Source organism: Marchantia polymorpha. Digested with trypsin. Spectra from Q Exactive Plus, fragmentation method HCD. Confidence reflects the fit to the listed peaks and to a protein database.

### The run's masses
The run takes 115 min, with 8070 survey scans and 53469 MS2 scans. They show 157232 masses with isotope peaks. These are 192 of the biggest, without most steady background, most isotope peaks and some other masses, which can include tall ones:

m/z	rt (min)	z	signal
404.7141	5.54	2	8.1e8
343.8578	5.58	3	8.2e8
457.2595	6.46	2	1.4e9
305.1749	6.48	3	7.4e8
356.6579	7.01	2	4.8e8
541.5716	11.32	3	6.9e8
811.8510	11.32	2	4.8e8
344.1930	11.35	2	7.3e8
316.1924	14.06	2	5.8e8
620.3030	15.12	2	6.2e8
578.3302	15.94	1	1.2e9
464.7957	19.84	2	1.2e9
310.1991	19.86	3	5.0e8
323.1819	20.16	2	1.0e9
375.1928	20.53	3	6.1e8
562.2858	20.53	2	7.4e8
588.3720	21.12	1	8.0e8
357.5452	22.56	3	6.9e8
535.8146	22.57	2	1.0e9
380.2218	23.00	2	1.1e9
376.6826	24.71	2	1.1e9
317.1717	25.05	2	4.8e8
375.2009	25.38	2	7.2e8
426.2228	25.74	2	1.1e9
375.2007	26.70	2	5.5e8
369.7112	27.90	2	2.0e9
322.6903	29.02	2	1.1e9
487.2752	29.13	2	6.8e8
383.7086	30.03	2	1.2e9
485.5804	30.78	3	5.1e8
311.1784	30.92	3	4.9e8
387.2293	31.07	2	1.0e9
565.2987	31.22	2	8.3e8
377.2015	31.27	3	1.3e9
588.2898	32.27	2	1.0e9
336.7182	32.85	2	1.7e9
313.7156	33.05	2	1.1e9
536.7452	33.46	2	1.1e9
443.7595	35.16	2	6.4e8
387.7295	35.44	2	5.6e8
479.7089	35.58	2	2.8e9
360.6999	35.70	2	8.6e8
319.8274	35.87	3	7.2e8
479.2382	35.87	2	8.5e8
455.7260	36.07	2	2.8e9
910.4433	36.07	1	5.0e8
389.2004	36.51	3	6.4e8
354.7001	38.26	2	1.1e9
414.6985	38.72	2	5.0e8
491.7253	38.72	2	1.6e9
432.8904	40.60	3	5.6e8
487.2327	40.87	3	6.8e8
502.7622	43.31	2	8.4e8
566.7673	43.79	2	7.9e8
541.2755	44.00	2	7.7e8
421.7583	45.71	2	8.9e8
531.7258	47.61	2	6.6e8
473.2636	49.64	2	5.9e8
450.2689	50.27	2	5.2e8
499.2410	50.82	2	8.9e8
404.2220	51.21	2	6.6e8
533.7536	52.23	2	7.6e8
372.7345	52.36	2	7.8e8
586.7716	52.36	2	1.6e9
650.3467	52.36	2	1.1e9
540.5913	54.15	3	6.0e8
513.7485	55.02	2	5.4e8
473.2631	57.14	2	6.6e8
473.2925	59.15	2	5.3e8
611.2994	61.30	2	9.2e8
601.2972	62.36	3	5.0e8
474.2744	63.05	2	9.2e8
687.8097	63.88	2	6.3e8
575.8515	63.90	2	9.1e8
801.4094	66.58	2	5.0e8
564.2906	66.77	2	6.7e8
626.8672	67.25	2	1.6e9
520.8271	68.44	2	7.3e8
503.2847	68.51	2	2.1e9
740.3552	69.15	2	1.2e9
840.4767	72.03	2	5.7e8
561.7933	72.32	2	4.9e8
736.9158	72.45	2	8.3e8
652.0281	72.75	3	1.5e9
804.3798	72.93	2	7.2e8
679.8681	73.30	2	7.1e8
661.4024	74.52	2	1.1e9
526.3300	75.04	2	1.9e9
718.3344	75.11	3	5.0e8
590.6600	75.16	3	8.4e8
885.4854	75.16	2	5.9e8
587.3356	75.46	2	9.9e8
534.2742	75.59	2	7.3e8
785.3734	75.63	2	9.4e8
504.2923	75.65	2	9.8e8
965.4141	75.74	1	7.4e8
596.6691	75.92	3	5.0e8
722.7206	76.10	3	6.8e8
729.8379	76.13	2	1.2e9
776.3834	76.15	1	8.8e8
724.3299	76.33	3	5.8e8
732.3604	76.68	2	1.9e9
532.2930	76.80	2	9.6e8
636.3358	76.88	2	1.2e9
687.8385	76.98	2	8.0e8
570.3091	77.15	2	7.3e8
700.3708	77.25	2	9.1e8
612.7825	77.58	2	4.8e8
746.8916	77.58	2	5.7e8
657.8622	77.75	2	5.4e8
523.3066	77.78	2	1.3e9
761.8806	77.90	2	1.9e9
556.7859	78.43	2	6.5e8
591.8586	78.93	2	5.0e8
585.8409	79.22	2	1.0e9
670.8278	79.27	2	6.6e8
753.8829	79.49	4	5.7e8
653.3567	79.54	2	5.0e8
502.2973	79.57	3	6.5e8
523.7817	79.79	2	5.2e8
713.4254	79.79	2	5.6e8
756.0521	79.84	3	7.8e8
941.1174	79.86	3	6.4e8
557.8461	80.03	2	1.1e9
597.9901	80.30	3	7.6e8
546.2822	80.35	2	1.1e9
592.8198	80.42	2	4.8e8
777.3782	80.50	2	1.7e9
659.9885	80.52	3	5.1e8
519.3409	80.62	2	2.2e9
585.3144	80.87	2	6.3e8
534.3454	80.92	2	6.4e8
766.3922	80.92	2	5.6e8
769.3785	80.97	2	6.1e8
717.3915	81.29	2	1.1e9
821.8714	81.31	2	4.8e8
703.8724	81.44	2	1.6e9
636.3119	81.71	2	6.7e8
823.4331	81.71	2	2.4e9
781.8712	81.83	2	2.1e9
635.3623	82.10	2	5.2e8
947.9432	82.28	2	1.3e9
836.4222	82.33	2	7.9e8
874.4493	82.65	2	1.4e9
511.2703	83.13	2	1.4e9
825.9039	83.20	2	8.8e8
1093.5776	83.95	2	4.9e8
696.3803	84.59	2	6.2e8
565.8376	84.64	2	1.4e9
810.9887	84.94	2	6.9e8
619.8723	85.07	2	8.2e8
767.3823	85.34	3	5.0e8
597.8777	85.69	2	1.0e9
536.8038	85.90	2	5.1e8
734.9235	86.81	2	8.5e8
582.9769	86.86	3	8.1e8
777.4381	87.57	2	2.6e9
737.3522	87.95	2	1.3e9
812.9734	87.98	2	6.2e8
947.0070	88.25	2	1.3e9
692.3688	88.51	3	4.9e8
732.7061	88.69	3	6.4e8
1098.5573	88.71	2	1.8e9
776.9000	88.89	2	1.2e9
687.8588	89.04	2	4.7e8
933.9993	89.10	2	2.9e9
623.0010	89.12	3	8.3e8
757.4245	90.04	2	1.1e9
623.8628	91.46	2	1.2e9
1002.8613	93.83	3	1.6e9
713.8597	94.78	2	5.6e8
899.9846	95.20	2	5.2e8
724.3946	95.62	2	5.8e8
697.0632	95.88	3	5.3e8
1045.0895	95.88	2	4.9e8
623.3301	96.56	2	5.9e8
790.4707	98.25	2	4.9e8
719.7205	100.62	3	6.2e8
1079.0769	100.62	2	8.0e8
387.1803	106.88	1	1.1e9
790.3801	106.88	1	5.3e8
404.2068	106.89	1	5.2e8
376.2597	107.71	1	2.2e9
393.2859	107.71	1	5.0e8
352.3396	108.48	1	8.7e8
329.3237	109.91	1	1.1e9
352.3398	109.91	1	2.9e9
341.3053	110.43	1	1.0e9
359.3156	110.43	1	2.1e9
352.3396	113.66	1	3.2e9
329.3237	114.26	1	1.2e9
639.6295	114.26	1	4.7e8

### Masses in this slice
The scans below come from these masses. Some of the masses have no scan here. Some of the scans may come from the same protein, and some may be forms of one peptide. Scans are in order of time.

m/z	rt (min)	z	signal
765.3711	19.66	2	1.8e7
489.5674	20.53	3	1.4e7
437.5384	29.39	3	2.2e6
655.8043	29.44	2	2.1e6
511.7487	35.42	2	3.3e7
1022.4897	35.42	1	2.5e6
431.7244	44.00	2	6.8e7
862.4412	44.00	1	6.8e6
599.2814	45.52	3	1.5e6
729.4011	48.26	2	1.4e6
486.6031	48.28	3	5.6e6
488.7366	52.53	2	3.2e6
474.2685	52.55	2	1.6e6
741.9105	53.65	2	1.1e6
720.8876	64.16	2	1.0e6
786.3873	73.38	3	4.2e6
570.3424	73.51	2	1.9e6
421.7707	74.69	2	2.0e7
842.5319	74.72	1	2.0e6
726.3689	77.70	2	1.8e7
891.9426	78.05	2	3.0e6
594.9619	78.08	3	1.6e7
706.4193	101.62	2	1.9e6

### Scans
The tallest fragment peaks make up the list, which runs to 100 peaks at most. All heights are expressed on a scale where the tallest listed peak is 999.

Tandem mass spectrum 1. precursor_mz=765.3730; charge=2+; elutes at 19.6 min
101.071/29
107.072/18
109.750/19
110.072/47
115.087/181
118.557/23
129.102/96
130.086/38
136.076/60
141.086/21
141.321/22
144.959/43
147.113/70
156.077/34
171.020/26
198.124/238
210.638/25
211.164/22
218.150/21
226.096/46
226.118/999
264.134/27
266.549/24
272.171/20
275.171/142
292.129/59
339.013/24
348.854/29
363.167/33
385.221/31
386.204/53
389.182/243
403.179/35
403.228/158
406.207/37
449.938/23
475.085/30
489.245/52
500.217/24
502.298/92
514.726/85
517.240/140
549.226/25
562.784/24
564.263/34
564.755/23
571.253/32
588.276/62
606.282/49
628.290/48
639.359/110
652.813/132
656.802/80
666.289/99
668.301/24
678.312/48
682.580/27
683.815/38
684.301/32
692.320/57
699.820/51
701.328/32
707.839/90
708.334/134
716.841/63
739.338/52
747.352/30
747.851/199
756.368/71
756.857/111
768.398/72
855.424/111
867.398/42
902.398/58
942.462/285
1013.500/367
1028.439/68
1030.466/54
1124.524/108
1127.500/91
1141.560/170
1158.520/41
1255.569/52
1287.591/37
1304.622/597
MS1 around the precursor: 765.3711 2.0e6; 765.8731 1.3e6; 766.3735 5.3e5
First choice: no confident match

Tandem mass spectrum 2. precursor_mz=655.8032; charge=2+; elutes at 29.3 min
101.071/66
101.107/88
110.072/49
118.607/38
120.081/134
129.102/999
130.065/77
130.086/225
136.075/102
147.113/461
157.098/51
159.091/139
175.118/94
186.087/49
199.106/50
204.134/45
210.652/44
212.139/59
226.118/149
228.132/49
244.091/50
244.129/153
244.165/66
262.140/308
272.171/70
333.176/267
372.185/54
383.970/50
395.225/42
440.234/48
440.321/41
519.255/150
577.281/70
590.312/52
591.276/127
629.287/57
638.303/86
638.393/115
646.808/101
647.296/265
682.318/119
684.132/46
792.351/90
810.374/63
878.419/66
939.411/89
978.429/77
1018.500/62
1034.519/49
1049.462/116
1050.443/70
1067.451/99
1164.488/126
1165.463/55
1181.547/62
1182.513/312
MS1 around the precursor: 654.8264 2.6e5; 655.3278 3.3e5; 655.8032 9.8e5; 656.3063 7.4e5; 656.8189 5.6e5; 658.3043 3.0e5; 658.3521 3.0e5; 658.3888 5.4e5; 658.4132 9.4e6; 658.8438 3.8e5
First choice: KDQEQYWADK (0.99)
From: ABC transporter domain-containing protein (AXG93_1200s1780, A0A176WM44)
What each peak is: Imm-Q = 101.071; a_1 = 101.107; y_1-H2O = 129.102; y_1-NH3 = 130.086; Imm-Y = 136.075; y_1 = 147.113; Imm-W = 159.091; b_2-H2O = 226.118; internal-DQ = 244.091; b_2 = 244.129; y_2 = 262.140; y_3 = 333.176; b_3 = 372.185; y_4 = 519.255; b_5 = 629.287; precursor-NH3++ = 647.296; y_5 = 682.318; b_6 = 792.351; y_6 = 810.374; y_7 = 939.411; b_7 = 978.429; b_8 = 1049.462; y_8-NH3 = 1050.443; b_9 = 1164.488; y_9 = 1182.513

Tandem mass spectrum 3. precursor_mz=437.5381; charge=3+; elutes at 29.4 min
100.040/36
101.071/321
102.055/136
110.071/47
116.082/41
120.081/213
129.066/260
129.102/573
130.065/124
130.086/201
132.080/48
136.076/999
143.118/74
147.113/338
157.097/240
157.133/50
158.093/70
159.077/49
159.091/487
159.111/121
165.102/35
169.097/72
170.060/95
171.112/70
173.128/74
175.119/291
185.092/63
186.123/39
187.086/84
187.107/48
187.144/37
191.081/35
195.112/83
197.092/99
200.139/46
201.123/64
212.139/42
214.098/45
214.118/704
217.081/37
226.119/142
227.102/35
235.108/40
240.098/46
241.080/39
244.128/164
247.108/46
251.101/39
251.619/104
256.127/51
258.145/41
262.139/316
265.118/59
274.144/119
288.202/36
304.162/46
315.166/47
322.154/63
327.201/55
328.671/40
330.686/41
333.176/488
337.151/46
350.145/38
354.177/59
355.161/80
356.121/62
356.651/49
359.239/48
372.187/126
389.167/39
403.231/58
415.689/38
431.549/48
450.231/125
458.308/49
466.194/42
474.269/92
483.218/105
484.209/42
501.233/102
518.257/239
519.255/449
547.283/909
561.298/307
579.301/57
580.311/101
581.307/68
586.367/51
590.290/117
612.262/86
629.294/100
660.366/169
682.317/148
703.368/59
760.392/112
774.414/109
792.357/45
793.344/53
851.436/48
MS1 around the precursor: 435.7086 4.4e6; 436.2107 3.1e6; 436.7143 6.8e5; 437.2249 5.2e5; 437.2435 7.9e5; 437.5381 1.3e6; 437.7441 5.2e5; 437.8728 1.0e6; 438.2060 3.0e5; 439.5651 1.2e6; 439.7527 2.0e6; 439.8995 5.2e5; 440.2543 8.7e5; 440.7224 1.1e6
The same neutral mass as scan 2, at another charge and at about the same time. The peaks in common include that scan's b_3, b_5, b_6, y_1, y_2, y_3, y_4 and y_5.
First choice: KDQEQYWADK (0.99)
From: ABC transporter domain-containing protein (AXG93_1200s1780, A0A176WM44)
What each peak is: Imm-Q = 101.071; Imm-E = 102.055; y_1-H2O = 129.102; y_1-NH3 = 130.086; Imm-Y = 136.076; y_1 = 147.113; Imm-W = 159.091; b_2-H2O = 226.119; b_2-NH3 = 227.102; b_2 = 244.128; y_4-NH3++ = 251.619; y_2 = 262.139; y_3-H2O = 315.166; y_3 = 333.176; b_3-H2O = 354.177; b_3-NH3 = 355.161; b_3 = 372.187; b_4-H2O = 483.218; b_4 = 501.233; y_4 = 519.255; b_5-NH3 = 612.262; b_5 = 629.294; y_5 = 682.317; b_6 = 792.357; y_6-NH3 = 793.344
Likely interfering peptide: VNLPSSTR/2 at m/z 437.24, with y_1 = 175.119; b_2 = 214.118; b_3 = 327.201; y_4 = 450.231; y_5 = 547.283; y_6 = 660.366; y_7 = 774.414

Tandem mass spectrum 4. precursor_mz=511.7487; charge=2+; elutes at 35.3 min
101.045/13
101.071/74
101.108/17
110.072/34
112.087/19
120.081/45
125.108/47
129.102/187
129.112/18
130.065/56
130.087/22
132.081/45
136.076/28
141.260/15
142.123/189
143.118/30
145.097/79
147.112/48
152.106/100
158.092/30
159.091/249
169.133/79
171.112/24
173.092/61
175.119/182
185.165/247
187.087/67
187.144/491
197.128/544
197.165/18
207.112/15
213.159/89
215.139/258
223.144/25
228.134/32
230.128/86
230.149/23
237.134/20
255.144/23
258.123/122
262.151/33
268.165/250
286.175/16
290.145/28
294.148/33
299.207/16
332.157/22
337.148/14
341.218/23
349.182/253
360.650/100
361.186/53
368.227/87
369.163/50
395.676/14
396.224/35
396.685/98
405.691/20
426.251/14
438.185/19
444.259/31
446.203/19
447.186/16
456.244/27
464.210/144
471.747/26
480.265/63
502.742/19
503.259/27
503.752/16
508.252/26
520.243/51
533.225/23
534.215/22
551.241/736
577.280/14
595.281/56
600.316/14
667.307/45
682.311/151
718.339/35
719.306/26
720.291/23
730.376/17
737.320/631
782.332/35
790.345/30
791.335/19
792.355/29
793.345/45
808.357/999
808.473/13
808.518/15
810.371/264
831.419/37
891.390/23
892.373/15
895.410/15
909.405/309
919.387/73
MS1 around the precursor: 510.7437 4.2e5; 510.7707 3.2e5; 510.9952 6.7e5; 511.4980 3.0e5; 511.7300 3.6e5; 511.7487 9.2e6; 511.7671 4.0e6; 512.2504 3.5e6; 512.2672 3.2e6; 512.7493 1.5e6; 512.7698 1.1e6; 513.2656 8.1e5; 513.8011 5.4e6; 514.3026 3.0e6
First choice: LTAWSDSSR (0.99)
From: Uncharacterized protein (Mp_5g06020, A0AAF6BFF6)
What each peak is: Imm-R-NH3 = 112.087; Imm-R = 129.112; internal-TA-CO = 145.097; y_1-NH3 = 158.092; Imm-W = 159.091; internal-TA = 173.092; y_1 = 175.119; a_2 = 187.144; b_2-H2O = 197.128; b_2 = 215.139; internal-AW-CO = 230.128; internal-AW = 258.123; y_2 = 262.151; b_3-H2O = 268.165; b_3 = 286.175; y_3-NH3 = 332.157; y_3 = 349.182; y_6-NH3++ = 360.650; y_6++ = 369.163; y_7-H2O++ = 395.676; y_4-H2O = 446.203; y_4-NH3 = 447.186; y_4 = 464.210; precursor-H2O++ = 502.742; y_5-H2O = 533.225; y_5-NH3 = 534.215; y_5 = 551.241; y_6-H2O = 719.306; y_6-NH3 = 720.291; y_6 = 737.320; y_7-H2O = 790.345; y_7-NH3 = 791.335; y_7 = 808.357; y_8-H2O = 891.390; y_8-NH3 = 892.373; y_8 = 909.405
Likely interfering peptide: LVQSSFADR/2 at m/z 511.77, with b_2 = 213.159; y_2 = 290.145; b_3 = 341.218; y_4 = 508.252; y_5 = 595.281; y_6 = 682.311; y_7 = 810.371

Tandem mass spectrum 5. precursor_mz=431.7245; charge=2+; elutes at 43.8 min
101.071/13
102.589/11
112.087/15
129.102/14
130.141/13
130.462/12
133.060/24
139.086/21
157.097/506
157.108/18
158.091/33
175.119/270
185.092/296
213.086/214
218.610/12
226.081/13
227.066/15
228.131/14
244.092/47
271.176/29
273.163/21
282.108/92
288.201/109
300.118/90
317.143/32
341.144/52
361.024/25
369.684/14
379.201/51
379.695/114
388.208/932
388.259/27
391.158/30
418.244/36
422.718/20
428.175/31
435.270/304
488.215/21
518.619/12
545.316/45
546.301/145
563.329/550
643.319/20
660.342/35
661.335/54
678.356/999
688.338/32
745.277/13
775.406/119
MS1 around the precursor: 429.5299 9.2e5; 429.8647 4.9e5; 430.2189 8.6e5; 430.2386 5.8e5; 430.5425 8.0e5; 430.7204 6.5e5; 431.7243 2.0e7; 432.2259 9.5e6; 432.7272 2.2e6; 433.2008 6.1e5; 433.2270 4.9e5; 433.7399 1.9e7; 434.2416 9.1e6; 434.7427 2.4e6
First choice: SPDQFLR (0.99)
From: Uncharacterized protein (AXG93_4009s1230, A0A176W3T7)
What each peak is: Imm-Q = 101.071; Imm-R-NH3 = 112.087; a_2 = 157.097; y_1-H2O = 157.108; y_1-NH3 = 158.091; y_1 = 175.119; b_2 = 185.092; internal-PD = 213.086; internal-DQ = 244.092; y_2-NH3 = 271.176; b_3-H2O = 282.108; y_2 = 288.201; b_3 = 300.118; internal-PDQ = 341.144; y_6-H2O++ = 379.201; y_6-NH3++ = 379.695; y_6++ = 388.208; internal-DQF = 391.158; y_3-NH3 = 418.244; precursor-H2O++ = 422.718; b_4 = 428.175; y_3 = 435.270; internal-PDQF = 488.215; y_4-H2O = 545.316; y_4-NH3 = 546.301; y_4 = 563.329; y_5-H2O = 660.342; y_5-NH3 = 661.335; y_5 = 678.356; y_6 = 775.406

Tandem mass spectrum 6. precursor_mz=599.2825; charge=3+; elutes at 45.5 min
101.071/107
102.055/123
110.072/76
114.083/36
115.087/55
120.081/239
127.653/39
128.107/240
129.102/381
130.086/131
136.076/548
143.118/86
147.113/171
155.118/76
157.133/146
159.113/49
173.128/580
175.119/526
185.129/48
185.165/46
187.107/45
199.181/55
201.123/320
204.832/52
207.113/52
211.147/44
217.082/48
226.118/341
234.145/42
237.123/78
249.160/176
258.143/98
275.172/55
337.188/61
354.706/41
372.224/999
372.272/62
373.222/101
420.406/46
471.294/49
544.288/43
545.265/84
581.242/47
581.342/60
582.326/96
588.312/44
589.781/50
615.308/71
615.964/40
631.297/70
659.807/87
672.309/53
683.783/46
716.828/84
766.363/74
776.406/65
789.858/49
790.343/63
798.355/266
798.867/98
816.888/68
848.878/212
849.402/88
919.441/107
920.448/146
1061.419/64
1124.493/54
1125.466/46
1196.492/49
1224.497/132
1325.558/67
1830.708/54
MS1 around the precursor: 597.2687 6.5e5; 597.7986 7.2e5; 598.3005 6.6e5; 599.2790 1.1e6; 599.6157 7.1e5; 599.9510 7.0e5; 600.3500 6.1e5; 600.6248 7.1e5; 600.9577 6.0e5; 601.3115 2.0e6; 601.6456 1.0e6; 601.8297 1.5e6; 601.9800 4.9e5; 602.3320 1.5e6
First choice: VTYNGHEM[Oxidation]TEFVPQK (0.99)
From: ABC transporter domain-containing protein (AXG93_1200s1780, A0A176WM44)
What each peak is: Imm-Q = 101.071; Imm-E = 102.055; Imm-H = 110.072; Imm-F = 120.081; y_1-H2O = 129.102; y_1-NH3 = 130.086; Imm-Y = 136.076; y_1 = 147.113; a_2 = 173.128; b_2 = 201.123; internal-PQ = 226.118; y_2-NH3 = 258.143; y_2 = 275.172; y_3 = 372.224; y_4 = 471.294; y_10++ = 631.297; y_11++ = 659.807; b_6 = 672.309; y_12++ = 716.828; y_13-CH4SO++ = 766.363; y_13++ = 798.355; y_14-CH4SO++ = 816.888; y_14++ = 848.878; b_11 = 1325.558

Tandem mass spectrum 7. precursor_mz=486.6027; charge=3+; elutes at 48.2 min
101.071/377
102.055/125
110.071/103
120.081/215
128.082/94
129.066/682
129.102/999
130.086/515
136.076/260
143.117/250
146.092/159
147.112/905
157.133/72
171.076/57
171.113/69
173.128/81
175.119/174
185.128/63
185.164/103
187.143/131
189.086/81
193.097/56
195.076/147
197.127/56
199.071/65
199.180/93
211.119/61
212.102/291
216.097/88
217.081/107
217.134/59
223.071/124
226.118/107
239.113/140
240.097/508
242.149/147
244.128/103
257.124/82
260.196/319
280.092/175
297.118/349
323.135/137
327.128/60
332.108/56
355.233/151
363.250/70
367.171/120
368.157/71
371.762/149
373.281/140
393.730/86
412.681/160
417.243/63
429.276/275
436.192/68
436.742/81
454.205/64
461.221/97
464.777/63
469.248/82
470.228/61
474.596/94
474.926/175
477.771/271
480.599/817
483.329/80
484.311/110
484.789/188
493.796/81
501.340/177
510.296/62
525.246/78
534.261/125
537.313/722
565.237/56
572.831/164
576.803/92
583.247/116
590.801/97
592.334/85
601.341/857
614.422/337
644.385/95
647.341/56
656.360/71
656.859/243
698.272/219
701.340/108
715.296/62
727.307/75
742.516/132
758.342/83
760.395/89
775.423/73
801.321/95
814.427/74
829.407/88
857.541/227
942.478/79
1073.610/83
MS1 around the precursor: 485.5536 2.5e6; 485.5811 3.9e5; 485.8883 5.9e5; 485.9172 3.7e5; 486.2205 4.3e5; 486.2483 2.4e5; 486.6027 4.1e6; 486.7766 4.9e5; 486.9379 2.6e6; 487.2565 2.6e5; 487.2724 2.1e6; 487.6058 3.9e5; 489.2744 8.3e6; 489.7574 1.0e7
First choice: QQGASEDKLQLLK (0.99)
From: ABC transporter domain-containing protein (AXG93_1200s1780, A0A176WM44)
What each peak is: a_1 = 101.071; Imm-E = 102.055; internal-GA = 129.066; y_1-H2O = 129.102; y_1-NH3 = 130.086; y_1 = 147.112; y_3++ = 187.143; internal-SE-CO = 189.086; internal-SE-H2O = 199.071; internal-GAS = 216.097; internal-SE = 217.081; b_2-H2O = 239.113; b_2-NH3 = 240.097; internal-LQ = 242.149; internal-DK = 244.128; b_2 = 257.124; y_2 = 260.196; b_3-NH3 = 297.118; internal-SED = 332.108; internal-LQL = 355.233; y_6-NH3++ = 363.250; b_4-H2O = 367.171; b_4-NH3 = 368.157; y_6++ = 371.762; y_3 = 373.281; y_7++ = 429.276; b_5-H2O = 454.205; b_9-H2O++ = 470.228; precursor-H2O+++ = 480.599; y_4-H2O = 483.329; y_4-NH3 = 484.311; y_8-H2O++ = 484.789; y_8++ = 493.796; y_4 = 501.340; b_10-H2O++ = 534.261; y_9++ = 537.313; y_10++ = 572.831; b_6-H2O = 583.247; b_11-H2O++ = 590.801; y_11-H2O++ = 592.334; y_11++ = 601.341; y_5 = 614.422; b_12-H2O++ = 647.341; y_12-NH3++ = 656.859; b_7-H2O = 698.272; y_6 = 742.516; y_7 = 857.541; y_9 = 1073.610

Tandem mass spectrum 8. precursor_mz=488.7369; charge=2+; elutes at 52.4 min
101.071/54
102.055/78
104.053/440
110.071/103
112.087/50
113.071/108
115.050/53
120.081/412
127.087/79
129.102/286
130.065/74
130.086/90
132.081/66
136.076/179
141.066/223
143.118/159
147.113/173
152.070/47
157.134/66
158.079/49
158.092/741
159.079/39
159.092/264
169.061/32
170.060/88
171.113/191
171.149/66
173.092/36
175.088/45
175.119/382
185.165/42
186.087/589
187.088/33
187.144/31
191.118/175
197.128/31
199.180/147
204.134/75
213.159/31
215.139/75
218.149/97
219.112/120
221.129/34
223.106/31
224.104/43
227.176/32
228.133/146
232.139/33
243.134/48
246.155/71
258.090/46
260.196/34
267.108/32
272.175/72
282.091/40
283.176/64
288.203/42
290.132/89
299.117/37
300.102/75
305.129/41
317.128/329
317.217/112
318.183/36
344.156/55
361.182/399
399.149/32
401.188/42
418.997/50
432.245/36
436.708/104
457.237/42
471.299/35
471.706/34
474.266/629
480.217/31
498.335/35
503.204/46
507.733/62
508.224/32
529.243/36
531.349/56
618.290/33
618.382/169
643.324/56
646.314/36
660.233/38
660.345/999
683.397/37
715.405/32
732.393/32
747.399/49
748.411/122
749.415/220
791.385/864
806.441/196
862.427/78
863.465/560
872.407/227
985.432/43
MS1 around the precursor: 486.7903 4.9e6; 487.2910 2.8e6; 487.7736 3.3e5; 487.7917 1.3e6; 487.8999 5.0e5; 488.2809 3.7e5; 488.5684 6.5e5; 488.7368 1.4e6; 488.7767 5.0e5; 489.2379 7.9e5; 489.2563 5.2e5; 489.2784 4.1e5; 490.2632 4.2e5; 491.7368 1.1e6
First choice: NAMWIGER (0.99)
From: Uncharacterized protein (AXG93_4009s1230, A0A176W3T7)
What each peak is: Imm-E = 102.055; Imm-M = 104.053; Imm-R-NH3 = 112.087; internal-IG-CO = 143.118; a_2 = 158.092; Imm-W = 159.092; b_2-NH3 = 169.061; internal-IG = 171.113; y_1 = 175.119; b_2 = 186.087; b_2 13C = 187.088; b_3-H2O = 299.117; b_3-NH3 = 300.102; b_3 = 317.128; y_3-NH3 = 344.156; y_3 = 361.182; y_4-NH3 = 457.237; y_4 = 474.266; b_4 = 503.204; y_5-NH3 = 643.324; y_5 = 660.345; y_6 = 791.385; y_7 = 862.427

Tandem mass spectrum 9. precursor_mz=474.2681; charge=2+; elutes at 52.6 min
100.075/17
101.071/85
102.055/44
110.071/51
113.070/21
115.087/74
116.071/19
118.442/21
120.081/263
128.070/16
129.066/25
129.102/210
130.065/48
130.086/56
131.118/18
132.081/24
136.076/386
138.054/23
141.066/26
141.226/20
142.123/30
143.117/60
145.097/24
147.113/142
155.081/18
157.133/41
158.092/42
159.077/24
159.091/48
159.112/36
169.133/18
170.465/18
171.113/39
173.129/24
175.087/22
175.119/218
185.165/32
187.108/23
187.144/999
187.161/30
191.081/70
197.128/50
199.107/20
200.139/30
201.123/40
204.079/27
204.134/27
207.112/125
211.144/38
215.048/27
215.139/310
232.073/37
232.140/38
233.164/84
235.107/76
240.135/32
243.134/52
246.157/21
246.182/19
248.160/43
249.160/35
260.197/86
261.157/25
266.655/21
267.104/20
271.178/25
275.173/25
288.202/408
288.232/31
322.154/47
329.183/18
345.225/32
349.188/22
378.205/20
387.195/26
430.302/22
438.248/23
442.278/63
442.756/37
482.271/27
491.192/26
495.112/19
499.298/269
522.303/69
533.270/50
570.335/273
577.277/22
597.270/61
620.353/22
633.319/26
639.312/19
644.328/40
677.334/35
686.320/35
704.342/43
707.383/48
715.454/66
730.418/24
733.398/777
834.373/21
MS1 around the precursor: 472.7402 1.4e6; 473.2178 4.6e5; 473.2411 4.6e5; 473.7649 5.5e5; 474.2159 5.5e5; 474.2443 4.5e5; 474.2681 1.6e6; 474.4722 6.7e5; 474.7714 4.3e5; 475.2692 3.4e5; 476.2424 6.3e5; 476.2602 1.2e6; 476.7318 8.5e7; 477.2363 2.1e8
First choice: TIYAGPLGR (0.99)
From: ABC transporter domain-containing protein (AXG93_1200s1780, A0A176WM44)
What each peak is: internal-AG-CO = 101.071; internal-AG = 129.066; Imm-Y = 136.076; internal-LG-CO = 143.117; internal-GP = 155.081; y_1-NH3 = 158.092; internal-LG = 171.113; y_1 = 175.119; a_2 = 187.144; b_2-H2O = 197.128; internal-YA-CO = 207.112; internal-PL = 211.144; b_2 = 215.139; y_2 = 232.140; internal-YA = 235.107; y_3 = 345.225; b_3 = 378.205; y_4 = 442.278; y_5-NH3 = 482.271; y_5 = 499.298; y_6 = 570.335; y_7 = 733.398

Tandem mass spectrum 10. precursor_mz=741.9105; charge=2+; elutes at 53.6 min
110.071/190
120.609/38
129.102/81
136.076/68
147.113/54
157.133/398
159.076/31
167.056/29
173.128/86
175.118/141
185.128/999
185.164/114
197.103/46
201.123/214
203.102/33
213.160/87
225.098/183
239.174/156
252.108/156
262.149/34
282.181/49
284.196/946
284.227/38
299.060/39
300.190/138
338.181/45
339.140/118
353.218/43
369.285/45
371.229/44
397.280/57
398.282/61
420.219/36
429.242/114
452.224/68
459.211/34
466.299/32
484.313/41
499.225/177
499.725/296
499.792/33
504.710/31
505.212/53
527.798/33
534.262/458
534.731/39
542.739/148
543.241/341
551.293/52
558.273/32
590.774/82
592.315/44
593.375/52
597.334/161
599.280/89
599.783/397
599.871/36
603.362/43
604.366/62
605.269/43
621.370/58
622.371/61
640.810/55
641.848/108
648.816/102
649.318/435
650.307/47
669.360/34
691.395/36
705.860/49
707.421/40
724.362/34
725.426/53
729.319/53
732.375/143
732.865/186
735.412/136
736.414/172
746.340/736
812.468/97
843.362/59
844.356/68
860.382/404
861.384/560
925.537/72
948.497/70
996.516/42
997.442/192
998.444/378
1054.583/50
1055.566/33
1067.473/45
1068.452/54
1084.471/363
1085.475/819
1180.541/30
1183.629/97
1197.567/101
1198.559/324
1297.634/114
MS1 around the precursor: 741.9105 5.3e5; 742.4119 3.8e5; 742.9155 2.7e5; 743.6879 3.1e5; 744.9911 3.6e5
First choice: SLVEELSKPAPNAK (0.90)
From: ABC transporter domain-containing protein (AXG93_1200s1780, A0A176WM44)
What each peak is: y_1-H2O = 129.102; y_1 = 147.113; a_2 = 173.128; b_2 = 201.123; b_3-H2O = 282.181; b_3 = 300.190; b_4 = 429.242; b_10++ = 527.798; b_5 = 558.273; y_11++ = 592.315; y_6 = 597.334; y_12++ = 641.848; y_7 = 725.426; y_8 = 812.468; y_9 = 925.537; b_10 = 1054.583; y_11 = 1183.629

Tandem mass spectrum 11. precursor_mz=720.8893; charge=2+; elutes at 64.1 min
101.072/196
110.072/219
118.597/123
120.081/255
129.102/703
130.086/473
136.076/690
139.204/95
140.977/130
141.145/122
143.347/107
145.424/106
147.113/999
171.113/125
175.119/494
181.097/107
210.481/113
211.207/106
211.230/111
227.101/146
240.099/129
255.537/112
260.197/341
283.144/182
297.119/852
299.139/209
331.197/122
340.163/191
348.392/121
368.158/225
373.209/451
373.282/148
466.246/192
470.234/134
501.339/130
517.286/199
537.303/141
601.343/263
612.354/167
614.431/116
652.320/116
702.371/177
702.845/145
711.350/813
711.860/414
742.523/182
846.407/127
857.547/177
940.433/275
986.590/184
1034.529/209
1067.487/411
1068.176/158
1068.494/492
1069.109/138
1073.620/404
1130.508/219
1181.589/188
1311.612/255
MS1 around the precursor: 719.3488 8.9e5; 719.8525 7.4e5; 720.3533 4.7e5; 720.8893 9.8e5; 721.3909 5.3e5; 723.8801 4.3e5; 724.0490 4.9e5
Compared with scan 7, this peptide measures about 17.02 Da lighter. The peaks in common include scan 7's y_2, y_3, y_4, y_5, y_6, y_7, y_9 and y_11++. Moved by the same mass: that scan's b_2 to 240.099.
First choice: [Gln->pyro-Glu]-QQGASEDKLQLLK (0.99)
From: ABC transporter domain-containing protein (AXG93_1200s1780, A0A176WM44)
What each peak is: Imm-Q = 101.072; y_1-H2O = 129.102; y_1-NH3 = 130.086; y_1 = 147.113; b_2 = 240.099; y_2 = 260.197; b_3 = 297.119; a_4 = 340.163; b_4 = 368.158; y_3 = 373.282; y_4 = 501.339; y_11++ = 601.343; y_5 = 614.431; y_6 = 742.523; y_7 = 857.547; b_9 = 940.433; y_8 = 986.590; b_10 = 1068.494; y_9 = 1073.620; b_11 = 1181.589

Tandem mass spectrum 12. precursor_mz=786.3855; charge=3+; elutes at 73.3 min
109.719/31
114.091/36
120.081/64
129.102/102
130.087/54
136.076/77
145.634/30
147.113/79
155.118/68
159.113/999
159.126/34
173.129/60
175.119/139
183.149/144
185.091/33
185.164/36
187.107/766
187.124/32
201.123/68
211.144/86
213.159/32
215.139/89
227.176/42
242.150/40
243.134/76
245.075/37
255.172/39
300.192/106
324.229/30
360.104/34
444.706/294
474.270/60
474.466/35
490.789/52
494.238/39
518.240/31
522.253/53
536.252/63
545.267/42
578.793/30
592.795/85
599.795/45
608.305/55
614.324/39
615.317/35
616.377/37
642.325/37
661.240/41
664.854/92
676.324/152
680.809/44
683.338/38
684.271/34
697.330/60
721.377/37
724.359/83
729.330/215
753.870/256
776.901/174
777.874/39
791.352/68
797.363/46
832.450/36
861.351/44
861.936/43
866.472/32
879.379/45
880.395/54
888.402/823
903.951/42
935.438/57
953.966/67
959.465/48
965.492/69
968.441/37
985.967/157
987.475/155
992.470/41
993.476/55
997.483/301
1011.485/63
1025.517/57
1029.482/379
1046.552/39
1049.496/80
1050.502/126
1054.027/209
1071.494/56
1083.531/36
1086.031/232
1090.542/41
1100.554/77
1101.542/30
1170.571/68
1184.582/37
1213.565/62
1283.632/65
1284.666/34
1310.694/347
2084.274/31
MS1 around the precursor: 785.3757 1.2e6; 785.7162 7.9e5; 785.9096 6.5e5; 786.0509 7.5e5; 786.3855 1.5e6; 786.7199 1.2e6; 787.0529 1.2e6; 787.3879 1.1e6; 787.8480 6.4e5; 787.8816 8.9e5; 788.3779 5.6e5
First choice: SVLSTM[Oxidation]M[Oxidation]QHPLLVPDSDEVAR (0.99)
From: Uncharacterized protein (Mp_5g06020, A0AAF6BFF6)
What each peak is: a_2 = 159.113; internal-LS-CO = 173.129; y_1 = 175.119; internal-PL-CO = 183.149; internal-VL-CO = 185.164; b_2 = 187.107; internal-LS = 201.123; internal-PL = 211.144; internal-VL = 213.159; internal-LL = 227.176; internal-DE = 245.075; b_3 = 300.192; internal-PLL = 324.229; y_8++ = 444.706; y_4 = 474.270; y_9++ = 494.238; y_6 = 676.324; y_7 = 791.352; y_15++ = 861.936; y_8 = 888.402; y_16++ = 935.438; y_17-CH4SO++ = 953.966; y_17++ = 985.967; y_9 = 987.475; y_18-CH4SO++ = 997.483; y_18++ = 1029.482; y_19-CH4SO++ = 1054.027; y_10-NH3 = 1083.531; y_19++ = 1086.031; y_10 = 1100.554; y_12 = 1310.694

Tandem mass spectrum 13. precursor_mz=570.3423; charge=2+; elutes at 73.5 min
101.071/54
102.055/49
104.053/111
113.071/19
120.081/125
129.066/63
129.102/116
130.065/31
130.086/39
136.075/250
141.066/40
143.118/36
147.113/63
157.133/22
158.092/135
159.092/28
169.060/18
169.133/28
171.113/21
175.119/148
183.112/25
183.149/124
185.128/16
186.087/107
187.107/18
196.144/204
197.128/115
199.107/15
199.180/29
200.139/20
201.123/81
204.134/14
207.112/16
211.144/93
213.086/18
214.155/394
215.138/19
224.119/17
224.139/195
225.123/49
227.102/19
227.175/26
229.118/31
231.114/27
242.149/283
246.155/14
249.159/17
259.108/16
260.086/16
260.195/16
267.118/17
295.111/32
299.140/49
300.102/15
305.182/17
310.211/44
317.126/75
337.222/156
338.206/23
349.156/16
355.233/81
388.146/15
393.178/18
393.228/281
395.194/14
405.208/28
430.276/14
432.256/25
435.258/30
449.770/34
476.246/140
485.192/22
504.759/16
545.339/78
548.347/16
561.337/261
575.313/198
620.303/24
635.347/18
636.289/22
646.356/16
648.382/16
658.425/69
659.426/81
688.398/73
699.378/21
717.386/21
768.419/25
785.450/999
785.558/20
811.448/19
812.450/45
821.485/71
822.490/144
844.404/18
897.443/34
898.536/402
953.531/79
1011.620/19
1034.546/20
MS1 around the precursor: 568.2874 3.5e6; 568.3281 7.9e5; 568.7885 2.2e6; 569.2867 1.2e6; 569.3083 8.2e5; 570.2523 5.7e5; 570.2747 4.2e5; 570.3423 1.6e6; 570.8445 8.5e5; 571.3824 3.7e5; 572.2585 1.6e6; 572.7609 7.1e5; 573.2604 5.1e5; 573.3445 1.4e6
First choice: QILPLVATER (0.99)
From: ABC transporter domain-containing protein (AXG93_1200s1780, A0A176WM44)
What each peak is: a_1 = 101.071; Imm-E = 102.055; internal-VA-CO = 143.118; y_1-NH3 = 158.092; internal-VA = 171.113; y_1 = 175.119; internal-LP-CO = 183.149; internal-IL-CO = 199.180; internal-LP = 211.144; a_2 = 214.155; b_2-H2O = 224.139; b_2-NH3 = 225.123; internal-IL = 227.175; b_2 = 242.149; internal-PLV = 310.211; b_3-H2O = 337.222; b_3-NH3 = 338.206; b_3 = 355.233; y_7++ = 393.228; y_3 = 405.208; b_4-NH3 = 435.258; y_8++ = 449.770; y_4 = 476.246; b_5-NH3 = 548.347; precursor-H2O++ = 561.337; y_5 = 575.313; y_6 = 688.398; y_7-NH3 = 768.419; y_7 = 785.450; y_8 = 898.536; y_9 = 1011.620
Likely interfering peptide: NAMYIISVAR/2 at m/z 569.31, with b_2 = 186.087; y_2 = 246.155; b_3 = 317.126; y_4 = 432.256; y_5 = 545.339; y_6 = 658.425; y_7 = 821.485

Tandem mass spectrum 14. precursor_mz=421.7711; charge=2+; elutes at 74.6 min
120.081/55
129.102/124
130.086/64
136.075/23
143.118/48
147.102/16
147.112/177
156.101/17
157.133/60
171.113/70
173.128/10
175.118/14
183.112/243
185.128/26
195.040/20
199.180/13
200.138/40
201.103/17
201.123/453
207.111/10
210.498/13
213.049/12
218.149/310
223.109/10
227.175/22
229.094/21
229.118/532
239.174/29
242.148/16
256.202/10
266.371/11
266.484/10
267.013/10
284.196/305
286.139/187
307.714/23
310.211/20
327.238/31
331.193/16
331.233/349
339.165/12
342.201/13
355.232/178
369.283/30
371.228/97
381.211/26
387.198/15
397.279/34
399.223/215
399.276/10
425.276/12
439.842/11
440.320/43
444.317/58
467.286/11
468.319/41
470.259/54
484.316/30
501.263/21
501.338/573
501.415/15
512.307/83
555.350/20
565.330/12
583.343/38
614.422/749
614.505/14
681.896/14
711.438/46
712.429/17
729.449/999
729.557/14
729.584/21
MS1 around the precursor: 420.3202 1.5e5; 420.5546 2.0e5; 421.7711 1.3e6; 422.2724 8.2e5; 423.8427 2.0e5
First choice: IDIGILAK (0.99)
From: Uncharacterized protein (Mp_5g06020, A0AAF6BFF6)
What each peak is: y_1-H2O = 129.102; y_1-NH3 = 130.086; internal-IG-CO = 143.118; y_1 = 147.112; internal-LA-CO = 157.133; internal-IG = 171.113; internal-LA = 185.128; internal-IL-CO = 199.180; y_2-H2O = 200.138; a_2 = 201.123; y_2 = 218.149; internal-IL = 227.175; b_2 = 229.118; internal-IGI = 284.196; internal-DIG = 286.139; y_6++ = 307.714; y_3 = 331.233; b_3 = 342.201; internal-GILA = 355.232; a_4 = 371.228; b_4-H2O = 381.211; internal-IGIL = 397.279; b_4 = 399.223; y_4 = 444.317; y_5-NH3 = 484.316; y_5 = 501.338; b_5 = 512.307; y_6 = 614.422; y_7-H2O = 711.438; y_7-NH3 = 712.429; y_7 = 729.449

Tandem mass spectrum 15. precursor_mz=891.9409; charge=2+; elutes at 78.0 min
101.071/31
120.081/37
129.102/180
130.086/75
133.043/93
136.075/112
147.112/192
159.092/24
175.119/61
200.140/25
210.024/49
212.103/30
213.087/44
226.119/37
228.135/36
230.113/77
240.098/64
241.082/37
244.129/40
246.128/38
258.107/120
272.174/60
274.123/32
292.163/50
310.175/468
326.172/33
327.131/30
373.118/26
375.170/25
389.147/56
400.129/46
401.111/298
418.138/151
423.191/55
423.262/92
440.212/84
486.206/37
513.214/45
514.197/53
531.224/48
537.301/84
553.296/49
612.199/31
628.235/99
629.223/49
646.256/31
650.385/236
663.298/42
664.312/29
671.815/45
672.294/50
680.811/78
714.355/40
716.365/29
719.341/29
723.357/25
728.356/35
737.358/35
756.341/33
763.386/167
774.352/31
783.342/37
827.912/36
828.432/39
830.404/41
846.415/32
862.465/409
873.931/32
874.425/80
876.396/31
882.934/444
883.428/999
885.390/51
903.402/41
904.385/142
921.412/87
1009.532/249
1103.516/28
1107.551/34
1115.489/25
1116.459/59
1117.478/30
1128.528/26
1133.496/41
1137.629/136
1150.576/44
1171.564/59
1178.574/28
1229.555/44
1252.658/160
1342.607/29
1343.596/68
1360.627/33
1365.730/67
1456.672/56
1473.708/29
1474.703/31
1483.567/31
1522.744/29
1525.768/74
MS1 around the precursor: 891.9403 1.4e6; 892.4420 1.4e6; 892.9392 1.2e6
First choice: QEC[Carbamidomethyl]IDKFPDLNIYK (0.99)
From: Uncharacterized protein (AXG93_4009s1230, A0A176W3T7)
What each peak is: a_1 = 101.071; Imm-F = 120.081; y_1-H2O = 129.102; y_1-NH3 = 130.086; Imm-C(cam) = 133.043; Imm-Y = 136.075; y_1 = 147.112; internal-LN-CO = 200.140; internal-PD = 213.087; internal-LN = 228.135; a_2 = 230.113; b_2-H2O = 240.098; b_2-NH3 = 241.082; internal-DK = 244.129; internal-C[Carbamidomethyl]I-CO = 246.128; b_2 = 258.107; internal-C[Carbamidomethyl]I = 274.123; y_2-H2O = 292.163; y_2 = 310.175; internal-PDL = 326.172; internal-C[Carbamidomethyl]ID = 389.147; b_3-H2O = 400.129; b_3-NH3 = 401.111; b_3 = 418.138; y_3 = 423.262; internal-PDLN = 440.212; b_4-H2O = 513.214; b_4-NH3 = 514.197; b_4 = 531.224; y_4 = 537.301; internal-PDLNI = 553.296; b_5-H2O = 628.235; b_5-NH3 = 629.223; b_5 = 646.256; y_5 = 650.385; b_11-H2O++ = 671.815; b_11-NH3++ = 672.294; b_11++ = 680.811; internal-PDLNIY = 716.365; b_12-H2O++ = 728.356; b_12++ = 737.358; b_6-H2O = 756.341; y_12++ = 763.386; b_6 = 774.352; y_13++ = 827.912; y_7 = 862.465; precursor-H2O++ = 882.934; precursor-NH3++ = 883.428; b_7-H2O = 903.402; b_7-NH3 = 904.385; b_7 = 921.412; y_8 = 1009.532; b_9-H2O = 1115.489; b_9-NH3 = 1116.459; b_9 = 1133.496; y_9 = 1137.629; b_10-NH3 = 1229.555; y_10 = 1252.658; b_11-H2O = 1342.607; b_11-NH3 = 1343.596; b_11 = 1360.627; y_11 = 1365.730; b_12-NH3 = 1456.672; b_12 = 1473.708; b_12 13C = 1474.703; y_12 = 1525.768

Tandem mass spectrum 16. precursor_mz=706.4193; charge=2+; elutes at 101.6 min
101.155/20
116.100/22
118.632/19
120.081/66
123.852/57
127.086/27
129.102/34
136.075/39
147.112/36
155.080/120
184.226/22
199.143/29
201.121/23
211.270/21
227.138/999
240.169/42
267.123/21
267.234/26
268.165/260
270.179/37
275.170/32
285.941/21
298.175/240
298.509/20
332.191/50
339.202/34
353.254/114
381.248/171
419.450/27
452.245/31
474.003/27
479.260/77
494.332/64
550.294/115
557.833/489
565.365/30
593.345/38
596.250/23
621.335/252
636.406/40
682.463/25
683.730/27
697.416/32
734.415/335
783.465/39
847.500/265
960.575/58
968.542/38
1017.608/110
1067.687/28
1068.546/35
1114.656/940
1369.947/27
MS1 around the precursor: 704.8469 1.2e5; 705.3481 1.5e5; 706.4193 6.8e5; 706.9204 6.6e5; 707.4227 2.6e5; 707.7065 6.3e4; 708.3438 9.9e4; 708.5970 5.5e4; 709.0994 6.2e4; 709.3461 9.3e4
First choice: [Acetyl]-ALAPGLILAAFGGAK (0.99)
From: a variant or close relative of Uncharacterized protein (Mp_5g06020, A0AAF6BFF6)
What each peak is: Imm-F = 120.081; internal-PG-CO = 127.086; y_1-H2O = 129.102; y_1 = 147.112; internal-PG = 155.080; a_2 = 199.143; y_2-NH3 = 201.121; b_2 = 227.138; internal-PGL = 268.165; a_3 = 270.179; y_3 = 275.170; b_3 = 298.175; y_4 = 332.191; internal-LAPG = 339.202; internal-PGLI = 381.248; b_5 = 452.245; y_5 = 479.260; internal-PGLIL = 494.332; y_6 = 550.294; y_12++ = 557.833; internal-PGLILA = 565.365; y_13++ = 593.345; y_7 = 621.335; precursor-H2O++ = 697.416; y_8 = 734.415; y_9 = 847.500; y_10 = 960.575; y_11 = 1017.608; y_12 = 1114.656

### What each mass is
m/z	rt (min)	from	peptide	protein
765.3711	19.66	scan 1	not assigned	-
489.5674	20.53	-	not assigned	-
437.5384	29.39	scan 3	KDQEQYWADK	ABC transporter domain-containing protein (A0A176WM44)
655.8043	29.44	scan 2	KDQEQYWADK	ABC transporter domain-containing protein (A0A176WM44)
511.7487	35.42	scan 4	LTAWSDSSR	Uncharacterized protein (A0AAF6BFF6)
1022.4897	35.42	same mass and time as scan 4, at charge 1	LTAWSDSSR	Uncharacterized protein (A0AAF6BFF6)
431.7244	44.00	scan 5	SPDQFLR	Uncharacterized protein (A0A176W3T7)
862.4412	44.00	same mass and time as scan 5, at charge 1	SPDQFLR	Uncharacterized protein (A0A176W3T7)
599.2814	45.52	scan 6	VTYNGHEM[Oxidation]TEFVPQK	ABC transporter domain-containing protein (A0A176WM44)
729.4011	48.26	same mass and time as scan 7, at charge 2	QQGASEDKLQLLK	ABC transporter domain-containing protein (A0A176WM44)
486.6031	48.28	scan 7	QQGASEDKLQLLK	ABC transporter domain-containing protein (A0A176WM44)
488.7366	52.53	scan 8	NAMWIGER	Uncharacterized protein (A0A176W3T7)
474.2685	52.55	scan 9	TIYAGPLGR	ABC transporter domain-containing protein (A0A176WM44)
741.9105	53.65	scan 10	SLVEELSKPAPNAK	ABC transporter domain-containing protein (A0A176WM44)
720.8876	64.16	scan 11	[Gln->pyro-Glu]-QQGASEDKLQLLK	ABC transporter domain-containing protein (A0A176WM44)
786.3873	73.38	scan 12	SVLSTM[Oxidation]M[Oxidation]QHPLLVPDSDEVAR	Uncharacterized protein (A0AAF6BFF6)
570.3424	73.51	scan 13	QILPLVATER	ABC transporter domain-containing protein (A0A176WM44)
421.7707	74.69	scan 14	IDIGILAK	Uncharacterized protein (A0AAF6BFF6)
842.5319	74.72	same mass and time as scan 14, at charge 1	IDIGILAK	Uncharacterized protein (A0AAF6BFF6)
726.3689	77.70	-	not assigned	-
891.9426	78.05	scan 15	QEC[Carbamidomethyl]IDKFPDLNIYK	Uncharacterized protein (A0A176W3T7)
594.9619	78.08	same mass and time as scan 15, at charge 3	QEC[Carbamidomethyl]IDKFPDLNIYK	Uncharacterized protein (A0A176W3T7)
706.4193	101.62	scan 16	[Acetyl]-ALAPGLILAAFGGAK	a variant or close relative of Uncharacterized protein (A0AAF6BFF6)

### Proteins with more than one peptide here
- Scans 2, 3, 6, 7, 9, 10, 11 and 13: 6 peptides of ABC transporter domain-containing protein (AXG93_1200s1780, A0A176WM44). These scans cover residues 245-259, 473-482, 937-949, 1177-1185, 1244-1257 and 1343-1352 of its 1566 residues.
- Scans 4, 12, 14 and 16: 4 peptides of Uncharacterized protein (Mp_5g06020, A0AAF6BFF6) or of its close relatives.
- Scans 5, 8 and 15: 3 peptides of Uncharacterized protein (AXG93_4009s1230, A0A176W3T7). These scans cover residues 203-216, 236-242 and 272-279 of its 293 residues.